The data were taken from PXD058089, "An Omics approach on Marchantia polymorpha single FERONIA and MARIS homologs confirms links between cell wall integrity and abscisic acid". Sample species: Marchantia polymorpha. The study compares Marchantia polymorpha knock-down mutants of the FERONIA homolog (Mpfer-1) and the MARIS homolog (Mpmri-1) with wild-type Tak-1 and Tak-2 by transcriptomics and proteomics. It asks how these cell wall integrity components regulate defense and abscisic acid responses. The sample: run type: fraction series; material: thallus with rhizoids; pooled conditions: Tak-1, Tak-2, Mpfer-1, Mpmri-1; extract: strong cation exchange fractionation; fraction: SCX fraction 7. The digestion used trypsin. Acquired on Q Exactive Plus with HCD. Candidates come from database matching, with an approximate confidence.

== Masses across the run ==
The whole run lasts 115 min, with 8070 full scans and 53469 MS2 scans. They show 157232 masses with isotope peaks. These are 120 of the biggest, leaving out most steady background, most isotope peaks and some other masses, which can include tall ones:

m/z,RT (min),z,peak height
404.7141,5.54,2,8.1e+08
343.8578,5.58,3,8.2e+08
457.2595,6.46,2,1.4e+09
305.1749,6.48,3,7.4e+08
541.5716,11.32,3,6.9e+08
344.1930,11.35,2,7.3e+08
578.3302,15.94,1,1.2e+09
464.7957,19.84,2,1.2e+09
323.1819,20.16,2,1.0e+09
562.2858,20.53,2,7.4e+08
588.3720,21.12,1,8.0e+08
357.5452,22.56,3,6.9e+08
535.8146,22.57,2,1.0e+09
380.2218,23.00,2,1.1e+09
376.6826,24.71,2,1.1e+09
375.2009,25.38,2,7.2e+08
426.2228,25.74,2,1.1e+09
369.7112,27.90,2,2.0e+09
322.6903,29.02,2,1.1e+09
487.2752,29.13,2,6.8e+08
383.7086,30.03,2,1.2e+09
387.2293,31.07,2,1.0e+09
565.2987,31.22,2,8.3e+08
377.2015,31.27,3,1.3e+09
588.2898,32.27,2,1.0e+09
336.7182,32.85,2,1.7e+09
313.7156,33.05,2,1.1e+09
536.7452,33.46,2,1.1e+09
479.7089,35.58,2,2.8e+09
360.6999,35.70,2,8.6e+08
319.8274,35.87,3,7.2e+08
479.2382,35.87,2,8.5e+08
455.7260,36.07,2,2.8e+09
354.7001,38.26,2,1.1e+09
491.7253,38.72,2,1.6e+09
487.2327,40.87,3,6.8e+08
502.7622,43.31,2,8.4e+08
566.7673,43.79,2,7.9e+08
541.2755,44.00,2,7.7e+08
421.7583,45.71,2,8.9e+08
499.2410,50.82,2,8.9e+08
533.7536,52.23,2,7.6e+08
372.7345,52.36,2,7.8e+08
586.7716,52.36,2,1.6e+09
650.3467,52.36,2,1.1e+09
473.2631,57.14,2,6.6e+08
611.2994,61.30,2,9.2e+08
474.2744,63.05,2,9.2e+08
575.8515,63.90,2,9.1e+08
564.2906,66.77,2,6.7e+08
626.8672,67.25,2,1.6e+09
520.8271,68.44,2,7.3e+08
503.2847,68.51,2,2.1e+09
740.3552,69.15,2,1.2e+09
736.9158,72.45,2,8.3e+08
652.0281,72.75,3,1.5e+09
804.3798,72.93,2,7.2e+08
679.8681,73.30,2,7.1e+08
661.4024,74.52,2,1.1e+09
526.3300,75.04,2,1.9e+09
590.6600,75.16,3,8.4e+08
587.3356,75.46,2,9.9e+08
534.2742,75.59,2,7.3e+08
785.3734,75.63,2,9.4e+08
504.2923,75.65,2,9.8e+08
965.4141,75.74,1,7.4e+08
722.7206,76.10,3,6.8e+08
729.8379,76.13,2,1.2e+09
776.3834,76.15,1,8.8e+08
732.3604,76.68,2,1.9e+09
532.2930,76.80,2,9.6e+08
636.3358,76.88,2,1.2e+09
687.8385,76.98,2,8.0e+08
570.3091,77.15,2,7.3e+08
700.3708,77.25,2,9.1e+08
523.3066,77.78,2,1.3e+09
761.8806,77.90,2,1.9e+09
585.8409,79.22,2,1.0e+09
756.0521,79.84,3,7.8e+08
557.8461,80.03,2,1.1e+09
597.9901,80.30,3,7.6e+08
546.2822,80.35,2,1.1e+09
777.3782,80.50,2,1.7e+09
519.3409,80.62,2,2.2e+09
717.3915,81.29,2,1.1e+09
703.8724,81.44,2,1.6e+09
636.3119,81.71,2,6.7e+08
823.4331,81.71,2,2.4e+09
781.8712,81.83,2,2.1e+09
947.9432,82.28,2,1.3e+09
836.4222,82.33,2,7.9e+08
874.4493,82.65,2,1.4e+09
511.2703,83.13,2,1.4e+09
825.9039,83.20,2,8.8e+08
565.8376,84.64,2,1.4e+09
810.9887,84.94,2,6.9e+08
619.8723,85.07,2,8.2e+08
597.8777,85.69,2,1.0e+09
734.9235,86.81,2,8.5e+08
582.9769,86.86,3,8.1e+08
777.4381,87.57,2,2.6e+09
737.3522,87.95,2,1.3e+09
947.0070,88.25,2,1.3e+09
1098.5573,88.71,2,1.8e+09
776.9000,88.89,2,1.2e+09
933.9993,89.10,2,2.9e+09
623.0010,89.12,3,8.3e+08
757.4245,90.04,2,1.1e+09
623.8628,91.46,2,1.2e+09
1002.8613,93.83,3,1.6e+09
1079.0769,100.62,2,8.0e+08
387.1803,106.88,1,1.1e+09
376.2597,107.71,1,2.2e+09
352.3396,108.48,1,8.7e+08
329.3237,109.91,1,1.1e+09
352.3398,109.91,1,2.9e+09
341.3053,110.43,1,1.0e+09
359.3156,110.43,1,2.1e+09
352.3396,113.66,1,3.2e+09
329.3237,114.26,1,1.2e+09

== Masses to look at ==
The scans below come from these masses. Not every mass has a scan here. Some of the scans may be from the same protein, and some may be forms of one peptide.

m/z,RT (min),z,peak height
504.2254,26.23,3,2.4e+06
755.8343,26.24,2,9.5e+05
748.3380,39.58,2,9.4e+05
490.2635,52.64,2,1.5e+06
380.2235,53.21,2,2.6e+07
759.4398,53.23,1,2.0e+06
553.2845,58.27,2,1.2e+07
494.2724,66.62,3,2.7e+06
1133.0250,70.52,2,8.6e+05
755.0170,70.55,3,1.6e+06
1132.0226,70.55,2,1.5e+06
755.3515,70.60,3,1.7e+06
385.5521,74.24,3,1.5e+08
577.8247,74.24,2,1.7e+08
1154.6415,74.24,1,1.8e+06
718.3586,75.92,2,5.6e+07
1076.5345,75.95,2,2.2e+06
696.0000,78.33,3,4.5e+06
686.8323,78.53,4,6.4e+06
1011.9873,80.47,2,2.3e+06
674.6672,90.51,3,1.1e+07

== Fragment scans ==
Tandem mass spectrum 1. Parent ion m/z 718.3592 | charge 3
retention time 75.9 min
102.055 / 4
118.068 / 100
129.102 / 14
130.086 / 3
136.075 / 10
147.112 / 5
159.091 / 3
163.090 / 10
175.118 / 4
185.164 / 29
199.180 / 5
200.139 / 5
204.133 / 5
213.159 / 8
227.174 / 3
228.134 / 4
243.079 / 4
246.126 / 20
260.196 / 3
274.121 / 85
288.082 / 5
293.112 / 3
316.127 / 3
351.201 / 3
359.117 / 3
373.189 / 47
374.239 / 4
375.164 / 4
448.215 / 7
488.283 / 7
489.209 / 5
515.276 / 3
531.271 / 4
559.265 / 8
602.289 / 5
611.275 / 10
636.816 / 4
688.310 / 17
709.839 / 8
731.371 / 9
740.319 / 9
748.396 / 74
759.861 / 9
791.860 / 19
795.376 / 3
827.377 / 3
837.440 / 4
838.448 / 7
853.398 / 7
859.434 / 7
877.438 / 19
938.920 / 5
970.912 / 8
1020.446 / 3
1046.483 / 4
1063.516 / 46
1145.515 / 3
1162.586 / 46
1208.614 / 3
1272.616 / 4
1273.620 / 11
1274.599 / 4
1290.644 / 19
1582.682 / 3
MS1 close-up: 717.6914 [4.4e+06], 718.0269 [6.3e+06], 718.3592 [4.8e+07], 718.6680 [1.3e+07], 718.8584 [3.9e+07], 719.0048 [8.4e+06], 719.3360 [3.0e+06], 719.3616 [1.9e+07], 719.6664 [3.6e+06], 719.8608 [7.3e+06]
Putative IDs:
1) KLPGPVVGEEYELEYGTDR as its M+2 isotope (prob. 0.75)
Peak annotations: 175.118 [y_1+] | 448.215 [y_4+] | 611.275 [y_5+] | 740.319 [y_6+] | 853.398 [y_7+] | 1145.515 [y_9+] | 102.055 [imm E] | 136.075 [imm Y]

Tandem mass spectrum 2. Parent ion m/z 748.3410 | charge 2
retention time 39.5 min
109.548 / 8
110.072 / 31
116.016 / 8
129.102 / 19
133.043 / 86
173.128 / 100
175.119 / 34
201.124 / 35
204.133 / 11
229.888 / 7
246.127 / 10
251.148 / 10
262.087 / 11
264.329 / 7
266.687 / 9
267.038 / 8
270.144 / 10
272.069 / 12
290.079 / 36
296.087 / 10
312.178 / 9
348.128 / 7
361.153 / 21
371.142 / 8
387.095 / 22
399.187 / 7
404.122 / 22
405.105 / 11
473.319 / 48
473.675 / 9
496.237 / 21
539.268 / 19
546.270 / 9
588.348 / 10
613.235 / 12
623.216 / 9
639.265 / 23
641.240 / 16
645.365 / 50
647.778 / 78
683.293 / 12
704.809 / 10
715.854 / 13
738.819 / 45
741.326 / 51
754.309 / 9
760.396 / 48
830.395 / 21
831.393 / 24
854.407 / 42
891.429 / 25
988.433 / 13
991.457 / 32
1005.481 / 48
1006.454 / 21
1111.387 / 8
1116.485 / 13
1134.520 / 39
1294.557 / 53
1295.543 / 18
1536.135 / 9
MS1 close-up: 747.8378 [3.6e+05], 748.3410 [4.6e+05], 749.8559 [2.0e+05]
Putative IDs:
1) SLC[Carbamidomethyl]ENMDGDGLRK as its M+1 isotope (prob. 0.99)
Peak annotations: 473.319 [y_4+] | 588.348 [y_5+] | 645.365 [y_6+] | 760.396 [y_7+] | 891.429 [y_8+] | 1005.481 [y_9+] | 1134.520 [y_10+] | 1294.557 [y_11+] | 647.778 [y_11++] | 201.124 [b_2+] | 361.153 [b_3+] | 129.102 [y_1-H2O+] | 639.265 [y_11-NH3++] | 173.128 [a_2+] | 738.819 [prec-H2O++] | 262.087 [internal C[Carbamidomethyl]E-CO] | 272.069 [internal C[Carbamidomethyl]E-H2O] | 290.079 [internal C[Carbamidomethyl]E] | 404.122 [internal C[Carbamidomethyl]EN] | 133.043 [imm C(cam)]

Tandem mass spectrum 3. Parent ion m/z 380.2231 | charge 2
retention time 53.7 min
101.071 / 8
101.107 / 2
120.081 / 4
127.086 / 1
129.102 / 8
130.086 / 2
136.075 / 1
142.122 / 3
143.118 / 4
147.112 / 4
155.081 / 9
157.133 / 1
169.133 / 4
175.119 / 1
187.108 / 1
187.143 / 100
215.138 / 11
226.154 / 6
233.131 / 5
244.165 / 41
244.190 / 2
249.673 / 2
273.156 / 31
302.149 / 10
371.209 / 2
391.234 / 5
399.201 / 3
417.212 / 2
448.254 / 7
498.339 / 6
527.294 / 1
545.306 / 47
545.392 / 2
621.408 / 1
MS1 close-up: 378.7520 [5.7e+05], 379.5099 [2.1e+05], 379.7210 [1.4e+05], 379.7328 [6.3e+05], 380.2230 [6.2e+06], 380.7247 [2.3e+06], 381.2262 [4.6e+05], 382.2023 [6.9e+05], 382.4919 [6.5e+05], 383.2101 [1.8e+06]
Putative IDs:
1) TIPGFPK (prob. 0.99)
Peak annotations: 147.112 [y_1+] | 244.165 [y_2+] | 391.234 [y_3+] | 448.254 [y_4+] | 545.306 [y_5+] | 273.156 [y_5++] | 215.138 [b_2+] | 129.102 [y_1-H2O+] | 130.086 [y_1-NH3+] | 226.154 [y_2-H2O+] | 187.143 [a_2+] | 127.086 [internal PG-CO] | 155.081 [internal PG] | 302.149 [internal PGF] | 399.201 [internal PGFP] | 101.107 [imm K] | 120.081 [imm F]

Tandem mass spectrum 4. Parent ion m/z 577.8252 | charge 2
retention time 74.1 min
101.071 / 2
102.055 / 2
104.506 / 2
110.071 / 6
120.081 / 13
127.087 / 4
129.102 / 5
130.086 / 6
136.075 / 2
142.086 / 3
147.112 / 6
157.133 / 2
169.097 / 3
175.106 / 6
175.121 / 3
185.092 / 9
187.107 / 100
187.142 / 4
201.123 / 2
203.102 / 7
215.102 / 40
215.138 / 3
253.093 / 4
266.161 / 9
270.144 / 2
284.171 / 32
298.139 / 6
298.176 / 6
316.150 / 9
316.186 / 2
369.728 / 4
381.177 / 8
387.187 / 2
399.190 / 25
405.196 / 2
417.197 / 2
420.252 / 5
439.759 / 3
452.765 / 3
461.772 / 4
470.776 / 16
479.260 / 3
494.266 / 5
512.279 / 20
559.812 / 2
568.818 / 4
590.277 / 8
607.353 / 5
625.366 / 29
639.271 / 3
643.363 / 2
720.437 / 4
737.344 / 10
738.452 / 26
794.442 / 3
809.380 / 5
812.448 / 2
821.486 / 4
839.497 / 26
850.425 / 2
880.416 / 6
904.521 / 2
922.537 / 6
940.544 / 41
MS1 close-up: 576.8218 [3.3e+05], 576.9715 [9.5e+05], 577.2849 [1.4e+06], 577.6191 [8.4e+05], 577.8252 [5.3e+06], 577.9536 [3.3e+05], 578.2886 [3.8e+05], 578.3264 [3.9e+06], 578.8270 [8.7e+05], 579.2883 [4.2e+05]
Putative IDs:
1) DVTTLLLDHK (prob. 0.99)
Peak annotations: 147.112 [y_1+] | 284.171 [y_2+] | 512.279 [y_4+] | 625.366 [y_5+] | 738.452 [y_6+] | 369.728 [y_6++] | 839.497 [y_7+] | 420.252 [y_7++] | 940.544 [y_8+] | 470.776 [y_8++] | 215.102 [b_2+] | 316.150 [b_3+] | 417.197 [b_4+] | 643.363 [b_6+] | 129.102 [y_1-H2O+] | 130.086 [y_1-NH3+] | 266.161 [y_2-H2O+] | 607.353 [y_5-H2O+] | 720.437 [y_6-H2O+] | 821.486 [y_7-H2O+] | 922.537 [y_8-H2O+] | 461.772 [y_8-H2O++] | 298.139 [b_3-H2O+] | 399.190 [b_4-H2O+] | 187.107 [a_2+] | 568.818 [prec-H2O++] | 175.106 [internal TT-CO] | 185.092 [internal TT-H2O] | 187.142 [internal TL-CO] | 201.123 [internal VT] | 203.102 [internal TT] | 215.138 [internal TL] | 253.093 [internal DH] | 298.176 [internal TTL-H2O] | 316.186 [internal TTL] | 479.260 [internal LLDH] | 110.071 [imm H]

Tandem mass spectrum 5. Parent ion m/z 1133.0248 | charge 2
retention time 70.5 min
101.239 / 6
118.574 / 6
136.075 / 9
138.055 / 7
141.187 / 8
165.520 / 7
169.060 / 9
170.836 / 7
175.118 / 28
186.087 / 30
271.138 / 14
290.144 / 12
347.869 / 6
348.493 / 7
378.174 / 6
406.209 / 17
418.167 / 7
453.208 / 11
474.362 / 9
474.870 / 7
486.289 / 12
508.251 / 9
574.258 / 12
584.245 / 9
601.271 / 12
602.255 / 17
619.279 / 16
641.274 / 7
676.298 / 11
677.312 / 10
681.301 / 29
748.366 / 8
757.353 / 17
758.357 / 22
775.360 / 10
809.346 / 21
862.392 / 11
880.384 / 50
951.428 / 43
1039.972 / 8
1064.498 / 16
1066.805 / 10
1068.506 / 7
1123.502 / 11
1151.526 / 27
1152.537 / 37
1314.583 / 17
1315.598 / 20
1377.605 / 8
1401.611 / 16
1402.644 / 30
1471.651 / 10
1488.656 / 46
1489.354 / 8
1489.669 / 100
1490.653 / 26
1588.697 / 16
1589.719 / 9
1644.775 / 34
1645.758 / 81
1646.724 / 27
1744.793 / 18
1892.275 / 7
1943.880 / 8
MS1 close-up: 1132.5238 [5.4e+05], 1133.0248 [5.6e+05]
Putative IDs:
1) GQYGGGVGVSSYSLAAQNNYDR as its M+2 isotope (prob. 0.99)
Peak annotations: 175.118 [y_1+] | 290.144 [y_2+] | 453.208 [y_3+] | 681.301 [y_5+] | 809.346 [y_6+] | 880.384 [y_7+] | 951.428 [y_8+] | 1064.498 [y_9+] | 1151.526 [y_10+] | 1314.583 [y_11+] | 1401.611 [y_12+] | 1488.656 [y_13+] | 1644.775 [y_15+] | 186.087 [b_2+] | 619.279 [b_7+] | 676.298 [b_8+] | 775.360 [b_9+] | 862.392 [b_10+] | 1471.651 [y_13-NH3+] | 169.060 [b_2-NH3+] | 601.271 [b_7-H2O+] | 602.255 [b_7-NH3+] | 757.353 [b_9-H2O+] | 758.357 [b_9-NH3+] | 1123.502 [prec-NH3++] | 271.138 [internal AAQ] | 136.075 [imm Y] | 1152.537 [y_10+ M+1] | 1489.669 [y_13+ M+1]

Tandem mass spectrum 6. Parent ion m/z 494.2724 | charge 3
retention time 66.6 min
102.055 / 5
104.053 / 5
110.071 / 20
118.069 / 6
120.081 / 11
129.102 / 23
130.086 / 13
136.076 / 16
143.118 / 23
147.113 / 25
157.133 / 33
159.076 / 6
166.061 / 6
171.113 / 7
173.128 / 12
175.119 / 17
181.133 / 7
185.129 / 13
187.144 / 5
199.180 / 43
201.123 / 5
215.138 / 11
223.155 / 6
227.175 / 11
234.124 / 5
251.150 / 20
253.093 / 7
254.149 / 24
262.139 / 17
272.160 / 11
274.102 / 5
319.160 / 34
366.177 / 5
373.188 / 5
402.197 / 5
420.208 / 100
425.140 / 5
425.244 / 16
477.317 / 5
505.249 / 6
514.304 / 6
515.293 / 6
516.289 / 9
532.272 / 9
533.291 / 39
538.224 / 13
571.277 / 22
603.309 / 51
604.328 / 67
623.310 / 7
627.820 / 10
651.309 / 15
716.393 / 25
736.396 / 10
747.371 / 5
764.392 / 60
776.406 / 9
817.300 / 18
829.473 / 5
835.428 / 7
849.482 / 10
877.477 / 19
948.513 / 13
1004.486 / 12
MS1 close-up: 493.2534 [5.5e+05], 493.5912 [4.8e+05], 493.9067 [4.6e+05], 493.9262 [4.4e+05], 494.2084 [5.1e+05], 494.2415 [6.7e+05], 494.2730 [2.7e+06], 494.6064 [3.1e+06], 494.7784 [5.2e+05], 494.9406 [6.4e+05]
Putative IDs:
1) LILHDDGIAITGDK (prob. 0.99)
Peak annotations: 147.113 [y_1+] | 262.139 [y_2+] | 319.160 [y_3+] | 420.208 [y_4+] | 533.291 [y_5+] | 604.328 [y_6+] | 1004.486 [y_10+] | 571.277 [y_11++] | 627.820 [y_12++] | 227.175 [b_2+] | 477.317 [b_4+] | 764.392 [b_7+] | 877.477 [b_8+] | 948.513 [b_9+] | 129.102 [y_1-H2O+] | 130.086 [y_1-NH3+] | 402.197 [y_4-H2O+] | 199.180 [a_2+] | 736.396 [a_7+] | 849.482 [a_8+] | 143.118 [internal GI-CO] | 157.133 [internal IA-CO] | 159.076 [internal TG] | 171.113 [internal GI] | 185.129 [internal IA] | 187.144 [internal IT-CO] | 215.138 [internal IT] | 223.155 [internal LH-CO] | 251.150 [internal LH] | 253.093 [internal HD] | 254.149 [internal ITG-H2O] | 272.160 [internal ITG] | 274.102 [internal TGD] | 366.177 [internal LHD] | 425.140 [internal HDDG] | 110.071 [imm H]

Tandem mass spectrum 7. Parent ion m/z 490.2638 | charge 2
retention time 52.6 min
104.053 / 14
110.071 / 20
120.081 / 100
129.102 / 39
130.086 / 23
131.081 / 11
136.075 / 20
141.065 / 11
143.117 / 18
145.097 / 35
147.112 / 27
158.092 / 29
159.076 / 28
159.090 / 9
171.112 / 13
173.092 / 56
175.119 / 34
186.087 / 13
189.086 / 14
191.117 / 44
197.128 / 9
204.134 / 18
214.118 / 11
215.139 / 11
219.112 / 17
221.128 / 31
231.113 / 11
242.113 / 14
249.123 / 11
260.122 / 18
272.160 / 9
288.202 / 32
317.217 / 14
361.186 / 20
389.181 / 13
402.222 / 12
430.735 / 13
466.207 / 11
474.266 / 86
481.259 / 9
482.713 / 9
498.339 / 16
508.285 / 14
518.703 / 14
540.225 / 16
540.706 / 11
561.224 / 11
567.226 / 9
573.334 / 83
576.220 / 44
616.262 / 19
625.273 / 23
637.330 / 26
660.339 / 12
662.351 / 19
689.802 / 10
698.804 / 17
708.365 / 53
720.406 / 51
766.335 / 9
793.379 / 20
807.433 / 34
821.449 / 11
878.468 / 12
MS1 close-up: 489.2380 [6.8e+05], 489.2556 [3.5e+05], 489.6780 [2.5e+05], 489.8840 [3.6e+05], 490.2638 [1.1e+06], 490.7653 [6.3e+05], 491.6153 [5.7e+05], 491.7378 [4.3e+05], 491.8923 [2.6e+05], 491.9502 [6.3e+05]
Putative IDs:
1) TGTFVGELR (prob. 0.99)
Peak annotations: 175.119 [y_1+] | 288.202 [y_2+] | 474.266 [y_4+] | 573.334 [y_5+] | 720.406 [y_6+] | 821.449 [y_7+] | 878.468 [y_8+] | 159.076 [b_2+] | 260.122 [b_3+] | 158.092 [y_1-NH3+] | 402.222 [y_7-H2O++] | 430.735 [y_8-H2O++] | 141.065 [b_2-H2O+] | 242.113 [b_3-H2O+] | 389.181 [b_4-H2O+] | 131.081 [a_2+] | 481.259 [prec-H2O++] | 120.081 [imm F]

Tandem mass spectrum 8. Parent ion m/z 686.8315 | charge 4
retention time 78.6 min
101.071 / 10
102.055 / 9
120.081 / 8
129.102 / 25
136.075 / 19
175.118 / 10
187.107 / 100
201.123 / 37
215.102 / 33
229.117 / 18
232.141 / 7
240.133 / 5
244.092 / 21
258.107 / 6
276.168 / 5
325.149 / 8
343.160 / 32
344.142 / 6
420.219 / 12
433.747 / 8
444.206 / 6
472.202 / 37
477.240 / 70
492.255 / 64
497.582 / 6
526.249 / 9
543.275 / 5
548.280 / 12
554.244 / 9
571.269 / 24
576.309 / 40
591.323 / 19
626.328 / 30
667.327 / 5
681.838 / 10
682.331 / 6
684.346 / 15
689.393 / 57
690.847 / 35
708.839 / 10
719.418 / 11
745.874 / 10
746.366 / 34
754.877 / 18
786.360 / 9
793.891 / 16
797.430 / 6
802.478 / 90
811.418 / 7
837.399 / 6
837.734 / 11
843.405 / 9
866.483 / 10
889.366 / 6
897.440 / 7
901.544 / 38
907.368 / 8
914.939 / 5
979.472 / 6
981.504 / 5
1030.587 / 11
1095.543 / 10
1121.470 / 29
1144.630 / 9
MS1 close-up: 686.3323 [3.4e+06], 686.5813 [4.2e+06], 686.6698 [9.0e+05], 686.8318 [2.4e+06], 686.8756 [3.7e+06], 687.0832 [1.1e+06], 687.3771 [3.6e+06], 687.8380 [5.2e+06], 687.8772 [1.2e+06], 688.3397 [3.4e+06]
Putative IDs:
1) DVEGQKEYGDIQEGVNDFKVPGYR as its M+2 isotope (prob. 0.99)
Peak annotations: 175.118 [y_1+] | 492.255 [y_4+] | 591.323 [y_5+] | 719.418 [y_6+] | 866.483 [y_7+] | 433.747 [y_7++] | 981.504 [y_8+] | 548.280 [y_9++] | 626.328 [y_11++] | 690.847 [y_12++] | 754.877 [y_13++] | 811.418 [y_14++] | 897.440 [y_16++] | 843.405 [y_22+++] | 215.102 [b_2+] | 344.142 [b_3+] | 786.360 [b_7+] | 1121.470 [b_10+] | 682.331 [y_12-NH3++] | 745.874 [y_13-H2O++] | 746.366 [y_13-NH3++] | 187.107 [a_2+] | 201.123 [internal VE-CO] | 229.117 [internal VE] | 258.107 [internal QE] | 276.168 [internal FK] | 101.071 [imm Q] | 102.055 [imm E] | 120.081 [imm F] | 136.075 [imm Y]

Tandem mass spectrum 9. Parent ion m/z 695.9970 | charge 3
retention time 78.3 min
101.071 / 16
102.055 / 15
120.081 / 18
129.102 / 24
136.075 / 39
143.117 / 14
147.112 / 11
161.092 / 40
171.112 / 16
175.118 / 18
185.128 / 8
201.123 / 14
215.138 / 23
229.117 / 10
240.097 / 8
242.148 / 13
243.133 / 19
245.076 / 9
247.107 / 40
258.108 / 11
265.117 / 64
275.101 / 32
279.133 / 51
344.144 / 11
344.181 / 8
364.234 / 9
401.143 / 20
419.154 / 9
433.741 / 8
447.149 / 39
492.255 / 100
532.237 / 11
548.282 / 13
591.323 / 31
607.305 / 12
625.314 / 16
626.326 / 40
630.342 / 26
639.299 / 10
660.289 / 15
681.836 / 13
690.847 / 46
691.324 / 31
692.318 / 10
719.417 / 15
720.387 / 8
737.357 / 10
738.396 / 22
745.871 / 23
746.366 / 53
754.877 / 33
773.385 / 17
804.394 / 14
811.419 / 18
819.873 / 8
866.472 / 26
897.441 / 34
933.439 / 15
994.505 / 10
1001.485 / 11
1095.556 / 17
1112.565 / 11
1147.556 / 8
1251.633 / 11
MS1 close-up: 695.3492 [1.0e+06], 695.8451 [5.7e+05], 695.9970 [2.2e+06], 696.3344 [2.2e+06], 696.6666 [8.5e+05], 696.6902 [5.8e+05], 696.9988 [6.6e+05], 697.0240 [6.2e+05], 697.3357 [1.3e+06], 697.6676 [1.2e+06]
Putative IDs:
1) EYGDIQEGVNDFKVPGYR (prob. 0.90)
Peak annotations: 175.118 [y_1+] | 492.255 [y_4+] | 591.323 [y_5+] | 719.417 [y_6+] | 1095.556 [y_9+] | 548.282 [y_9++] | 1251.633 [y_11+] | 626.326 [y_11++] | 690.847 [y_12++] | 754.877 [y_13++] | 811.419 [y_14++] | 897.441 [y_16++] | 681.836 [y_12-H2O++] | 745.871 [y_13-H2O++] | 746.366 [y_13-NH3++] | 275.101 [b_2-H2O+] | 447.149 [b_4-H2O+] | 102.055 [a_1+] | 265.117 [a_2+] | 201.123 [internal DI-CO] | 229.117 [internal DI] | 240.097 [internal QE-H2O] | 242.148 [internal IQ] | 258.108 [internal QE] | 101.071 [imm Q] | 120.081 [imm F] | 136.075 [imm Y]

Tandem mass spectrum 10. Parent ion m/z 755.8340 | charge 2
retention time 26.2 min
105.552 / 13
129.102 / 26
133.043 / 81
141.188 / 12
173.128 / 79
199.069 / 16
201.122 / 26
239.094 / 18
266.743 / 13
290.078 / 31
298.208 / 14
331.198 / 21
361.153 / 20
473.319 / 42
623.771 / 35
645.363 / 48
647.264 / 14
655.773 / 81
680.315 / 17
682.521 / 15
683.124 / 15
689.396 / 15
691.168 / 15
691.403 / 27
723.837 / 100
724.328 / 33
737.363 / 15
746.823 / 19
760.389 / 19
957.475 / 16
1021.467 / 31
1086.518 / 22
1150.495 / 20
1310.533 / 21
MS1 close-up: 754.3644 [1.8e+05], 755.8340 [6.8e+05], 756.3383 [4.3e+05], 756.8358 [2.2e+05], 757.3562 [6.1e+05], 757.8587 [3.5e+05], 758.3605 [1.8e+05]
Putative IDs:
1) SLC[Carbamidomethyl]ENM[Oxidation]DGDGLRK (prob. 0.99)
Peak annotations: 473.319 [y_4+] | 645.363 [y_6+] | 760.389 [y_7+] | 1021.467 [y_9+] | 1310.533 [y_11+] | 655.773 [y_11++] | 201.122 [b_2+] | 361.153 [b_3+] | 129.102 [y_1-H2O+] | 957.475 [y_9-CH4SO+] | 1086.518 [y_10-CH4SO+] | 623.771 [y_11-CH4SO++] | 647.264 [y_11-NH3++] | 173.128 [a_2+] | 746.823 [prec-H2O++] | 290.078 [internal C[Carbamidomethyl]E] | 133.043 [imm C(cam)]

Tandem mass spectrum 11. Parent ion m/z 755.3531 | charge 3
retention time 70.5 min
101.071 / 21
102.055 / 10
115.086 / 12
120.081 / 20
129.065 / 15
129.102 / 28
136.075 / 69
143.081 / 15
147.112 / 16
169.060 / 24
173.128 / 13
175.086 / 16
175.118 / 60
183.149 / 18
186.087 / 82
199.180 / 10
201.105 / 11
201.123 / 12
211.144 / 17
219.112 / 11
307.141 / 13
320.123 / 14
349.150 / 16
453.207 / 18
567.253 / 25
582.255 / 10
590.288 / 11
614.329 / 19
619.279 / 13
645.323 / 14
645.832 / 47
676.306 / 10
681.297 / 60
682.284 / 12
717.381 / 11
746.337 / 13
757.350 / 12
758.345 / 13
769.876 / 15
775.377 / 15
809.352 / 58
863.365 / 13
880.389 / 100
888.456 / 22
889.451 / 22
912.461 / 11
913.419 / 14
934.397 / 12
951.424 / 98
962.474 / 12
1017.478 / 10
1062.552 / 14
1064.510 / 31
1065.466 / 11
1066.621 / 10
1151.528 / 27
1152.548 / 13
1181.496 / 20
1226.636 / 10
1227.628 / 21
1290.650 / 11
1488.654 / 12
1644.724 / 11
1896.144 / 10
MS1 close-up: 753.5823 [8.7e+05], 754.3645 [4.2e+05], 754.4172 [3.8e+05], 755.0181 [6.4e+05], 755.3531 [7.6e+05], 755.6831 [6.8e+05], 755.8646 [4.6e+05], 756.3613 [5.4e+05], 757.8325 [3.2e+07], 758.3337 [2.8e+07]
Putative IDs:
1) GQYGGGVGVSSYSLAAQNNYDR as its M+1 isotope (prob. 0.99)
Peak annotations: 175.118 [y_1+] | 453.207 [y_3+] | 567.253 [y_4+] | 681.297 [y_5+] | 809.352 [y_6+] | 880.389 [y_7+] | 951.424 [y_8+] | 1064.510 [y_9+] | 1151.528 [y_10+] | 1488.654 [y_13+] | 186.087 [b_2+] | 349.150 [b_3+] | 619.279 [b_7+] | 676.306 [b_8+] | 775.377 [b_9+] | 863.365 [y_7-NH3+] | 934.397 [y_8-NH3+] | 169.060 [b_2-NH3+] | 758.345 [b_9-NH3+] | 115.086 [internal AA-CO] | 143.081 [internal AA] | 173.128 [internal SL-CO] | 201.123 [internal SL] | 101.071 [imm Q] | 136.075 [imm Y]

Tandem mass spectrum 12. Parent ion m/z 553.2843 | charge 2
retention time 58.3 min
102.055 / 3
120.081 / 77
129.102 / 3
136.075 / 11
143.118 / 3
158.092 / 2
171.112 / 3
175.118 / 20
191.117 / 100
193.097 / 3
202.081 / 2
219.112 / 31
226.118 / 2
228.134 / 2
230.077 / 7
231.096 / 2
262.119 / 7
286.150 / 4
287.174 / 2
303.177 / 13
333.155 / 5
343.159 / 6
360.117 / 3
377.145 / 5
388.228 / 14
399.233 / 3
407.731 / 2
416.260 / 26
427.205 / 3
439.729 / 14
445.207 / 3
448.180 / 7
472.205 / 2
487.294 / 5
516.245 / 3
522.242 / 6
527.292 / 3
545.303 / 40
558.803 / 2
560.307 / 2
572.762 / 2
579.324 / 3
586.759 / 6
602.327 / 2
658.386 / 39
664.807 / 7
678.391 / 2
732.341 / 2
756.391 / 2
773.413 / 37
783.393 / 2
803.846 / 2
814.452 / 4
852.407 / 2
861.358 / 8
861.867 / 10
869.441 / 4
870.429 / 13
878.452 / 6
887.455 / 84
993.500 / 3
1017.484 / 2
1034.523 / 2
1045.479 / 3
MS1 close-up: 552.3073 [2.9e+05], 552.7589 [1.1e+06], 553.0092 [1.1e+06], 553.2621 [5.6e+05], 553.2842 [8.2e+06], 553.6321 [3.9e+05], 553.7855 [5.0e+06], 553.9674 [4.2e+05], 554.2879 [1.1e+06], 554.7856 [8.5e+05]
Putative IDs:
1) AFNDLEIQR (prob. 0.99)
Peak annotations: 175.118 [y_1+] | 303.177 [y_2+] | 416.260 [y_3+] | 545.303 [y_4+] | 658.386 [y_5+] | 773.413 [y_6+] | 887.455 [y_7+] | 1034.523 [y_8+] | 219.112 [b_2+] | 333.155 [b_3+] | 448.180 [b_4+] | 158.092 [y_1-NH3+] | 286.150 [y_2-NH3+] | 399.233 [y_3-NH3+] | 527.292 [y_4-H2O+] | 756.391 [y_6-NH3+] | 869.441 [y_7-H2O+] | 870.429 [y_7-NH3+] | 191.117 [a_2+] | 202.081 [internal ND-CO] | 230.077 [internal ND] | 262.119 [internal FN] | 343.159 [internal NDL] | 377.145 [internal FND] | 472.205 [internal NDLE] | 102.055 [imm E] | 120.081 [imm F]

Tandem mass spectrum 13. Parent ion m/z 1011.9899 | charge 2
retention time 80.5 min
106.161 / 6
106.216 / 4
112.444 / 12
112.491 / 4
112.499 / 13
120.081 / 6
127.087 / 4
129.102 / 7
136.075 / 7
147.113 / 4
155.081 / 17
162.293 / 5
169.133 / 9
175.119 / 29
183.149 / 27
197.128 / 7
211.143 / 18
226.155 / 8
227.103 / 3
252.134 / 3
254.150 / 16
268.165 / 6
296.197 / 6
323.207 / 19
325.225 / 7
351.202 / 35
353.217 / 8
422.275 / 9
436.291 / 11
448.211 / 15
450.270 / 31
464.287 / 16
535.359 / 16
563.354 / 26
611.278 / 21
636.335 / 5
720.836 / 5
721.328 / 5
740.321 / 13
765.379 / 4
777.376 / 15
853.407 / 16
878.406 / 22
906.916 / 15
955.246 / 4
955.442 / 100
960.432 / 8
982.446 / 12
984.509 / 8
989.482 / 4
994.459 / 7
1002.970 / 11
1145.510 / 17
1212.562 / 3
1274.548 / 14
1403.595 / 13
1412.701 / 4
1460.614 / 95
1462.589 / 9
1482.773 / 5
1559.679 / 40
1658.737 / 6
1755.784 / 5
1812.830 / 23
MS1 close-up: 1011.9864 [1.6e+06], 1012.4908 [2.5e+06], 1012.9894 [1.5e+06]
Putative IDs:
1) LPGPVVGEEYELEYGTDR (prob. 0.99)
Peak annotations: 175.119 [y_1+] | 448.211 [y_4+] | 611.278 [y_5+] | 740.321 [y_6+] | 853.407 [y_7+] | 982.446 [y_8+] | 1145.510 [y_9+] | 1274.548 [y_10+] | 1403.595 [y_11+] | 1460.614 [y_12+] | 1559.679 [y_13+] | 878.406 [y_15++] | 1812.830 [y_16+] | 906.916 [y_16++] | 955.442 [y_17++] | 211.143 [b_2+] | 268.165 [b_3+] | 464.287 [b_5+] | 563.354 [b_6+] | 1412.701 [b_13+] | 183.149 [a_2+] | 436.291 [a_5+] | 535.359 [a_6+] | 127.087 [internal PG-CO] | 155.081 [internal PG] | 169.133 [internal PV-CO] | 197.128 [internal PV] | 252.134 [internal PGP] | 254.150 [internal GPV] | 296.197 [internal PVV] | 351.202 [internal PGPV] | 353.217 [internal GPVV] | 450.270 [internal PGPVV] | 136.075 [imm Y]

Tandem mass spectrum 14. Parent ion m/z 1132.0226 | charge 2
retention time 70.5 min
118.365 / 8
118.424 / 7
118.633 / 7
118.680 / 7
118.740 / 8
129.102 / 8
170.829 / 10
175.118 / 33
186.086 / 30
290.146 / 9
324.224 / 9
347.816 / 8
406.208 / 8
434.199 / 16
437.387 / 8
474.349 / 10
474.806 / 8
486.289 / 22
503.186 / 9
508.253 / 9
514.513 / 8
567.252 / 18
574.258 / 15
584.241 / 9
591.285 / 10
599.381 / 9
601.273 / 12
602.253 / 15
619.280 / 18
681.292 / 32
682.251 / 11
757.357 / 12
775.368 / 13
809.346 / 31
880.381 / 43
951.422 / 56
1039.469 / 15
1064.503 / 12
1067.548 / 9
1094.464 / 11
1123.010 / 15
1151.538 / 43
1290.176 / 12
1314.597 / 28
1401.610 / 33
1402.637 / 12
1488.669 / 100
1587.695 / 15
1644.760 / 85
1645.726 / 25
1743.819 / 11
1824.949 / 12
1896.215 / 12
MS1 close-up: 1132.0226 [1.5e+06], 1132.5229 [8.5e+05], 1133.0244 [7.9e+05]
Putative IDs:
1) GQYGGGVGVSSYSLAAQNNYDR (prob. 0.99)
Peak annotations: 175.118 [y_1+] | 290.146 [y_2+] | 567.252 [y_4+] | 681.292 [y_5+] | 809.346 [y_6+] | 880.381 [y_7+] | 951.422 [y_8+] | 1064.503 [y_9+] | 1151.538 [y_10+] | 1314.597 [y_11+] | 1488.669 [y_13+] | 1644.760 [y_15+] | 1743.819 [y_16+] | 1039.469 [y_20++] | 186.086 [b_2+] | 619.280 [b_7+] | 775.368 [b_9+] | 503.186 [b_6-NH3+] | 601.273 [b_7-H2O+] | 602.253 [b_7-NH3+] | 757.357 [b_9-H2O+] | 591.285 [a_7+] | 1123.010 [prec-H2O++]

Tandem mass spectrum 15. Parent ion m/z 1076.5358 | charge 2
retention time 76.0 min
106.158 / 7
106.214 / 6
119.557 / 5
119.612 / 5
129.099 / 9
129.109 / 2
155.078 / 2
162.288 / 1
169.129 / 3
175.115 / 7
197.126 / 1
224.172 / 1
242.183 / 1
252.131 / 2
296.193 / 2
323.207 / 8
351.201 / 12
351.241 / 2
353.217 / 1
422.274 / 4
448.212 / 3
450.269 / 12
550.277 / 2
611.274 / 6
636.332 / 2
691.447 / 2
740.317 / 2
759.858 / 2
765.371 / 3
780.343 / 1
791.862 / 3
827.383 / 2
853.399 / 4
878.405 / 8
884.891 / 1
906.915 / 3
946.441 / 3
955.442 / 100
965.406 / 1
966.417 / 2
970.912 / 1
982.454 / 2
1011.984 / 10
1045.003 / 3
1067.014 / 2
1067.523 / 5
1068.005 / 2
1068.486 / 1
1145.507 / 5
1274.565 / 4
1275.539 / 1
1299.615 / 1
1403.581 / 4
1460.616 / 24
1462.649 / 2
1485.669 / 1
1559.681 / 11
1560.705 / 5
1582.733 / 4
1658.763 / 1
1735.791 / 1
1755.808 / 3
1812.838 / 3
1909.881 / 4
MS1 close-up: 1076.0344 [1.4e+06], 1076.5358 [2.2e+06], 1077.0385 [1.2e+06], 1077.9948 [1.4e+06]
Putative IDs:
1) KLPGPVVGEEYELEYGTDR as its M+1 isotope (prob. 0.99)
Peak annotations: 448.212 [y_4+] | 611.274 [y_5+] | 740.317 [y_6+] | 853.399 [y_7+] | 982.454 [y_8+] | 1145.507 [y_9+] | 1274.565 [y_10+] | 1403.581 [y_11+] | 1460.616 [y_12+] | 1559.681 [y_13+] | 780.343 [y_13++] | 1658.763 [y_14+] | 1755.808 [y_15+] | 878.405 [y_15++] | 1812.838 [y_16+] | 906.915 [y_16++] | 1909.881 [y_17+] | 955.442 [y_17++] | 1011.984 [y_18++] | 242.183 [b_2+] | 691.447 [b_7+] | 965.406 [y_8-NH3+] | 946.441 [y_17-H2O++] | 224.172 [b_2-H2O+] | 1067.014 [prec-H2O++] | 1067.523 [prec-NH3++] | 197.126 [internal PV] | 351.201 [internal PGPV] | 353.217 [internal GPVV] | 450.269 [internal PGPVV] | 966.417 [y_8-NH3+ M+1]

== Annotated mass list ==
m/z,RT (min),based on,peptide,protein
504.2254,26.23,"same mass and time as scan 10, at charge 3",SLC[Carbamidomethyl]ENM[Oxidation]DGDGLRK,FRIGIDA-like protein (A0AAF6AMD0)
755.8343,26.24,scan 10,SLC[Carbamidomethyl]ENM[Oxidation]DGDGLRK,FRIGIDA-like protein (A0AAF6AMD0)
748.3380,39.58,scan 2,SLC[Carbamidomethyl]ENMDGDGLRK as its M+1 isotope,FRIGIDA-like protein (A0AAF6AMD0)
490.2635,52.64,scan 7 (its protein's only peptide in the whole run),TGTFVGELR,Methyltransferase domain-containing protein (A0A176VMY2) (rests on one peptide)
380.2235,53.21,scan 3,TIPGFPK,adenine phosphoribosyltransferase (A0A176W6W9)
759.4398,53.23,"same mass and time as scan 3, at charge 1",TIPGFPK,adenine phosphoribosyltransferase (A0A176W6W9)
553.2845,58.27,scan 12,AFNDLEIQR,FRIGIDA-like protein (A0AAF6AMD0)
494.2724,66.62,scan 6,LILHDDGIAITGDK,60S acidic ribosomal protein P1 (A0AAF6AWV4)
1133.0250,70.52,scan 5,GQYGGGVGVSSYSLAAQNNYDR as its M+2 isotope,FRIGIDA-like protein (A0AAF6AMD0)
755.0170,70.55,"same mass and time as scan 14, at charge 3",GQYGGGVGVSSYSLAAQNNYDR,FRIGIDA-like protein (A0AAF6AMD0)
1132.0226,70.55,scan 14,GQYGGGVGVSSYSLAAQNNYDR,FRIGIDA-like protein (A0AAF6AMD0)
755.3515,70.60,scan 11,GQYGGGVGVSSYSLAAQNNYDR as its M+1 isotope,FRIGIDA-like protein (A0AAF6AMD0)
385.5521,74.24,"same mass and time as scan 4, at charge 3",DVTTLLLDHK,adenine phosphoribosyltransferase (A0A176W6W9)
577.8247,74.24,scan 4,DVTTLLLDHK,adenine phosphoribosyltransferase (A0A176W6W9)
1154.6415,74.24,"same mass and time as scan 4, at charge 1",DVTTLLLDHK,adenine phosphoribosyltransferase (A0A176W6W9)
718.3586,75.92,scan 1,KLPGPVVGEEYELEYGTDR as its M+2 isotope (uncertain),"adenine phosphoribosyltransferase (A0A176W6W9), if the peptide is right"
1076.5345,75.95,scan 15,KLPGPVVGEEYELEYGTDR as its M+1 isotope,adenine phosphoribosyltransferase (A0A176W6W9)
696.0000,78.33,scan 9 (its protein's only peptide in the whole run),EYGDIQEGVNDFKVPGYR,YbhB/YbcL family Raf kinase inhibitor-like protein (A0A176WJS0) (rests on one peptide)
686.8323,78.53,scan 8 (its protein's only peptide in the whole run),DVEGQKEYGDIQEGVNDFKVPGYR as its M+2 isotope,YbhB/YbcL family Raf kinase inhibitor-like protein (A0A176WJS0) (rests on one peptide)
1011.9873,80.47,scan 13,LPGPVVGEEYELEYGTDR,adenine phosphoribosyltransferase (A0A176W6W9)
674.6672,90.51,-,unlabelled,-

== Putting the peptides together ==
- Scans 2, 5, 10, 11, 12 and 14: 3 peptides of FRIGIDA-like protein (Mp_1g06900, A0AAF6AMD0). These scans cover residues 26-34, 234-246 and 563-584 of its 654 residues.
- Scans 3, 4, 13 and 15: 4 peptides of adenine phosphoribosyltransferase (AXG93_2446s1210, A0A176W6W9). These scans cover residues 21-27, 34-43 and 94-112 of its 185 residues. Scan 1 may belong here too.
- Scans 8 and 9: 2 peptides of YbhB/YbcL family Raf kinase inhibitor-like protein (AXG93_2852s1160, A0A176WJS0). These scans cover residues 89-112 of its 191 residues.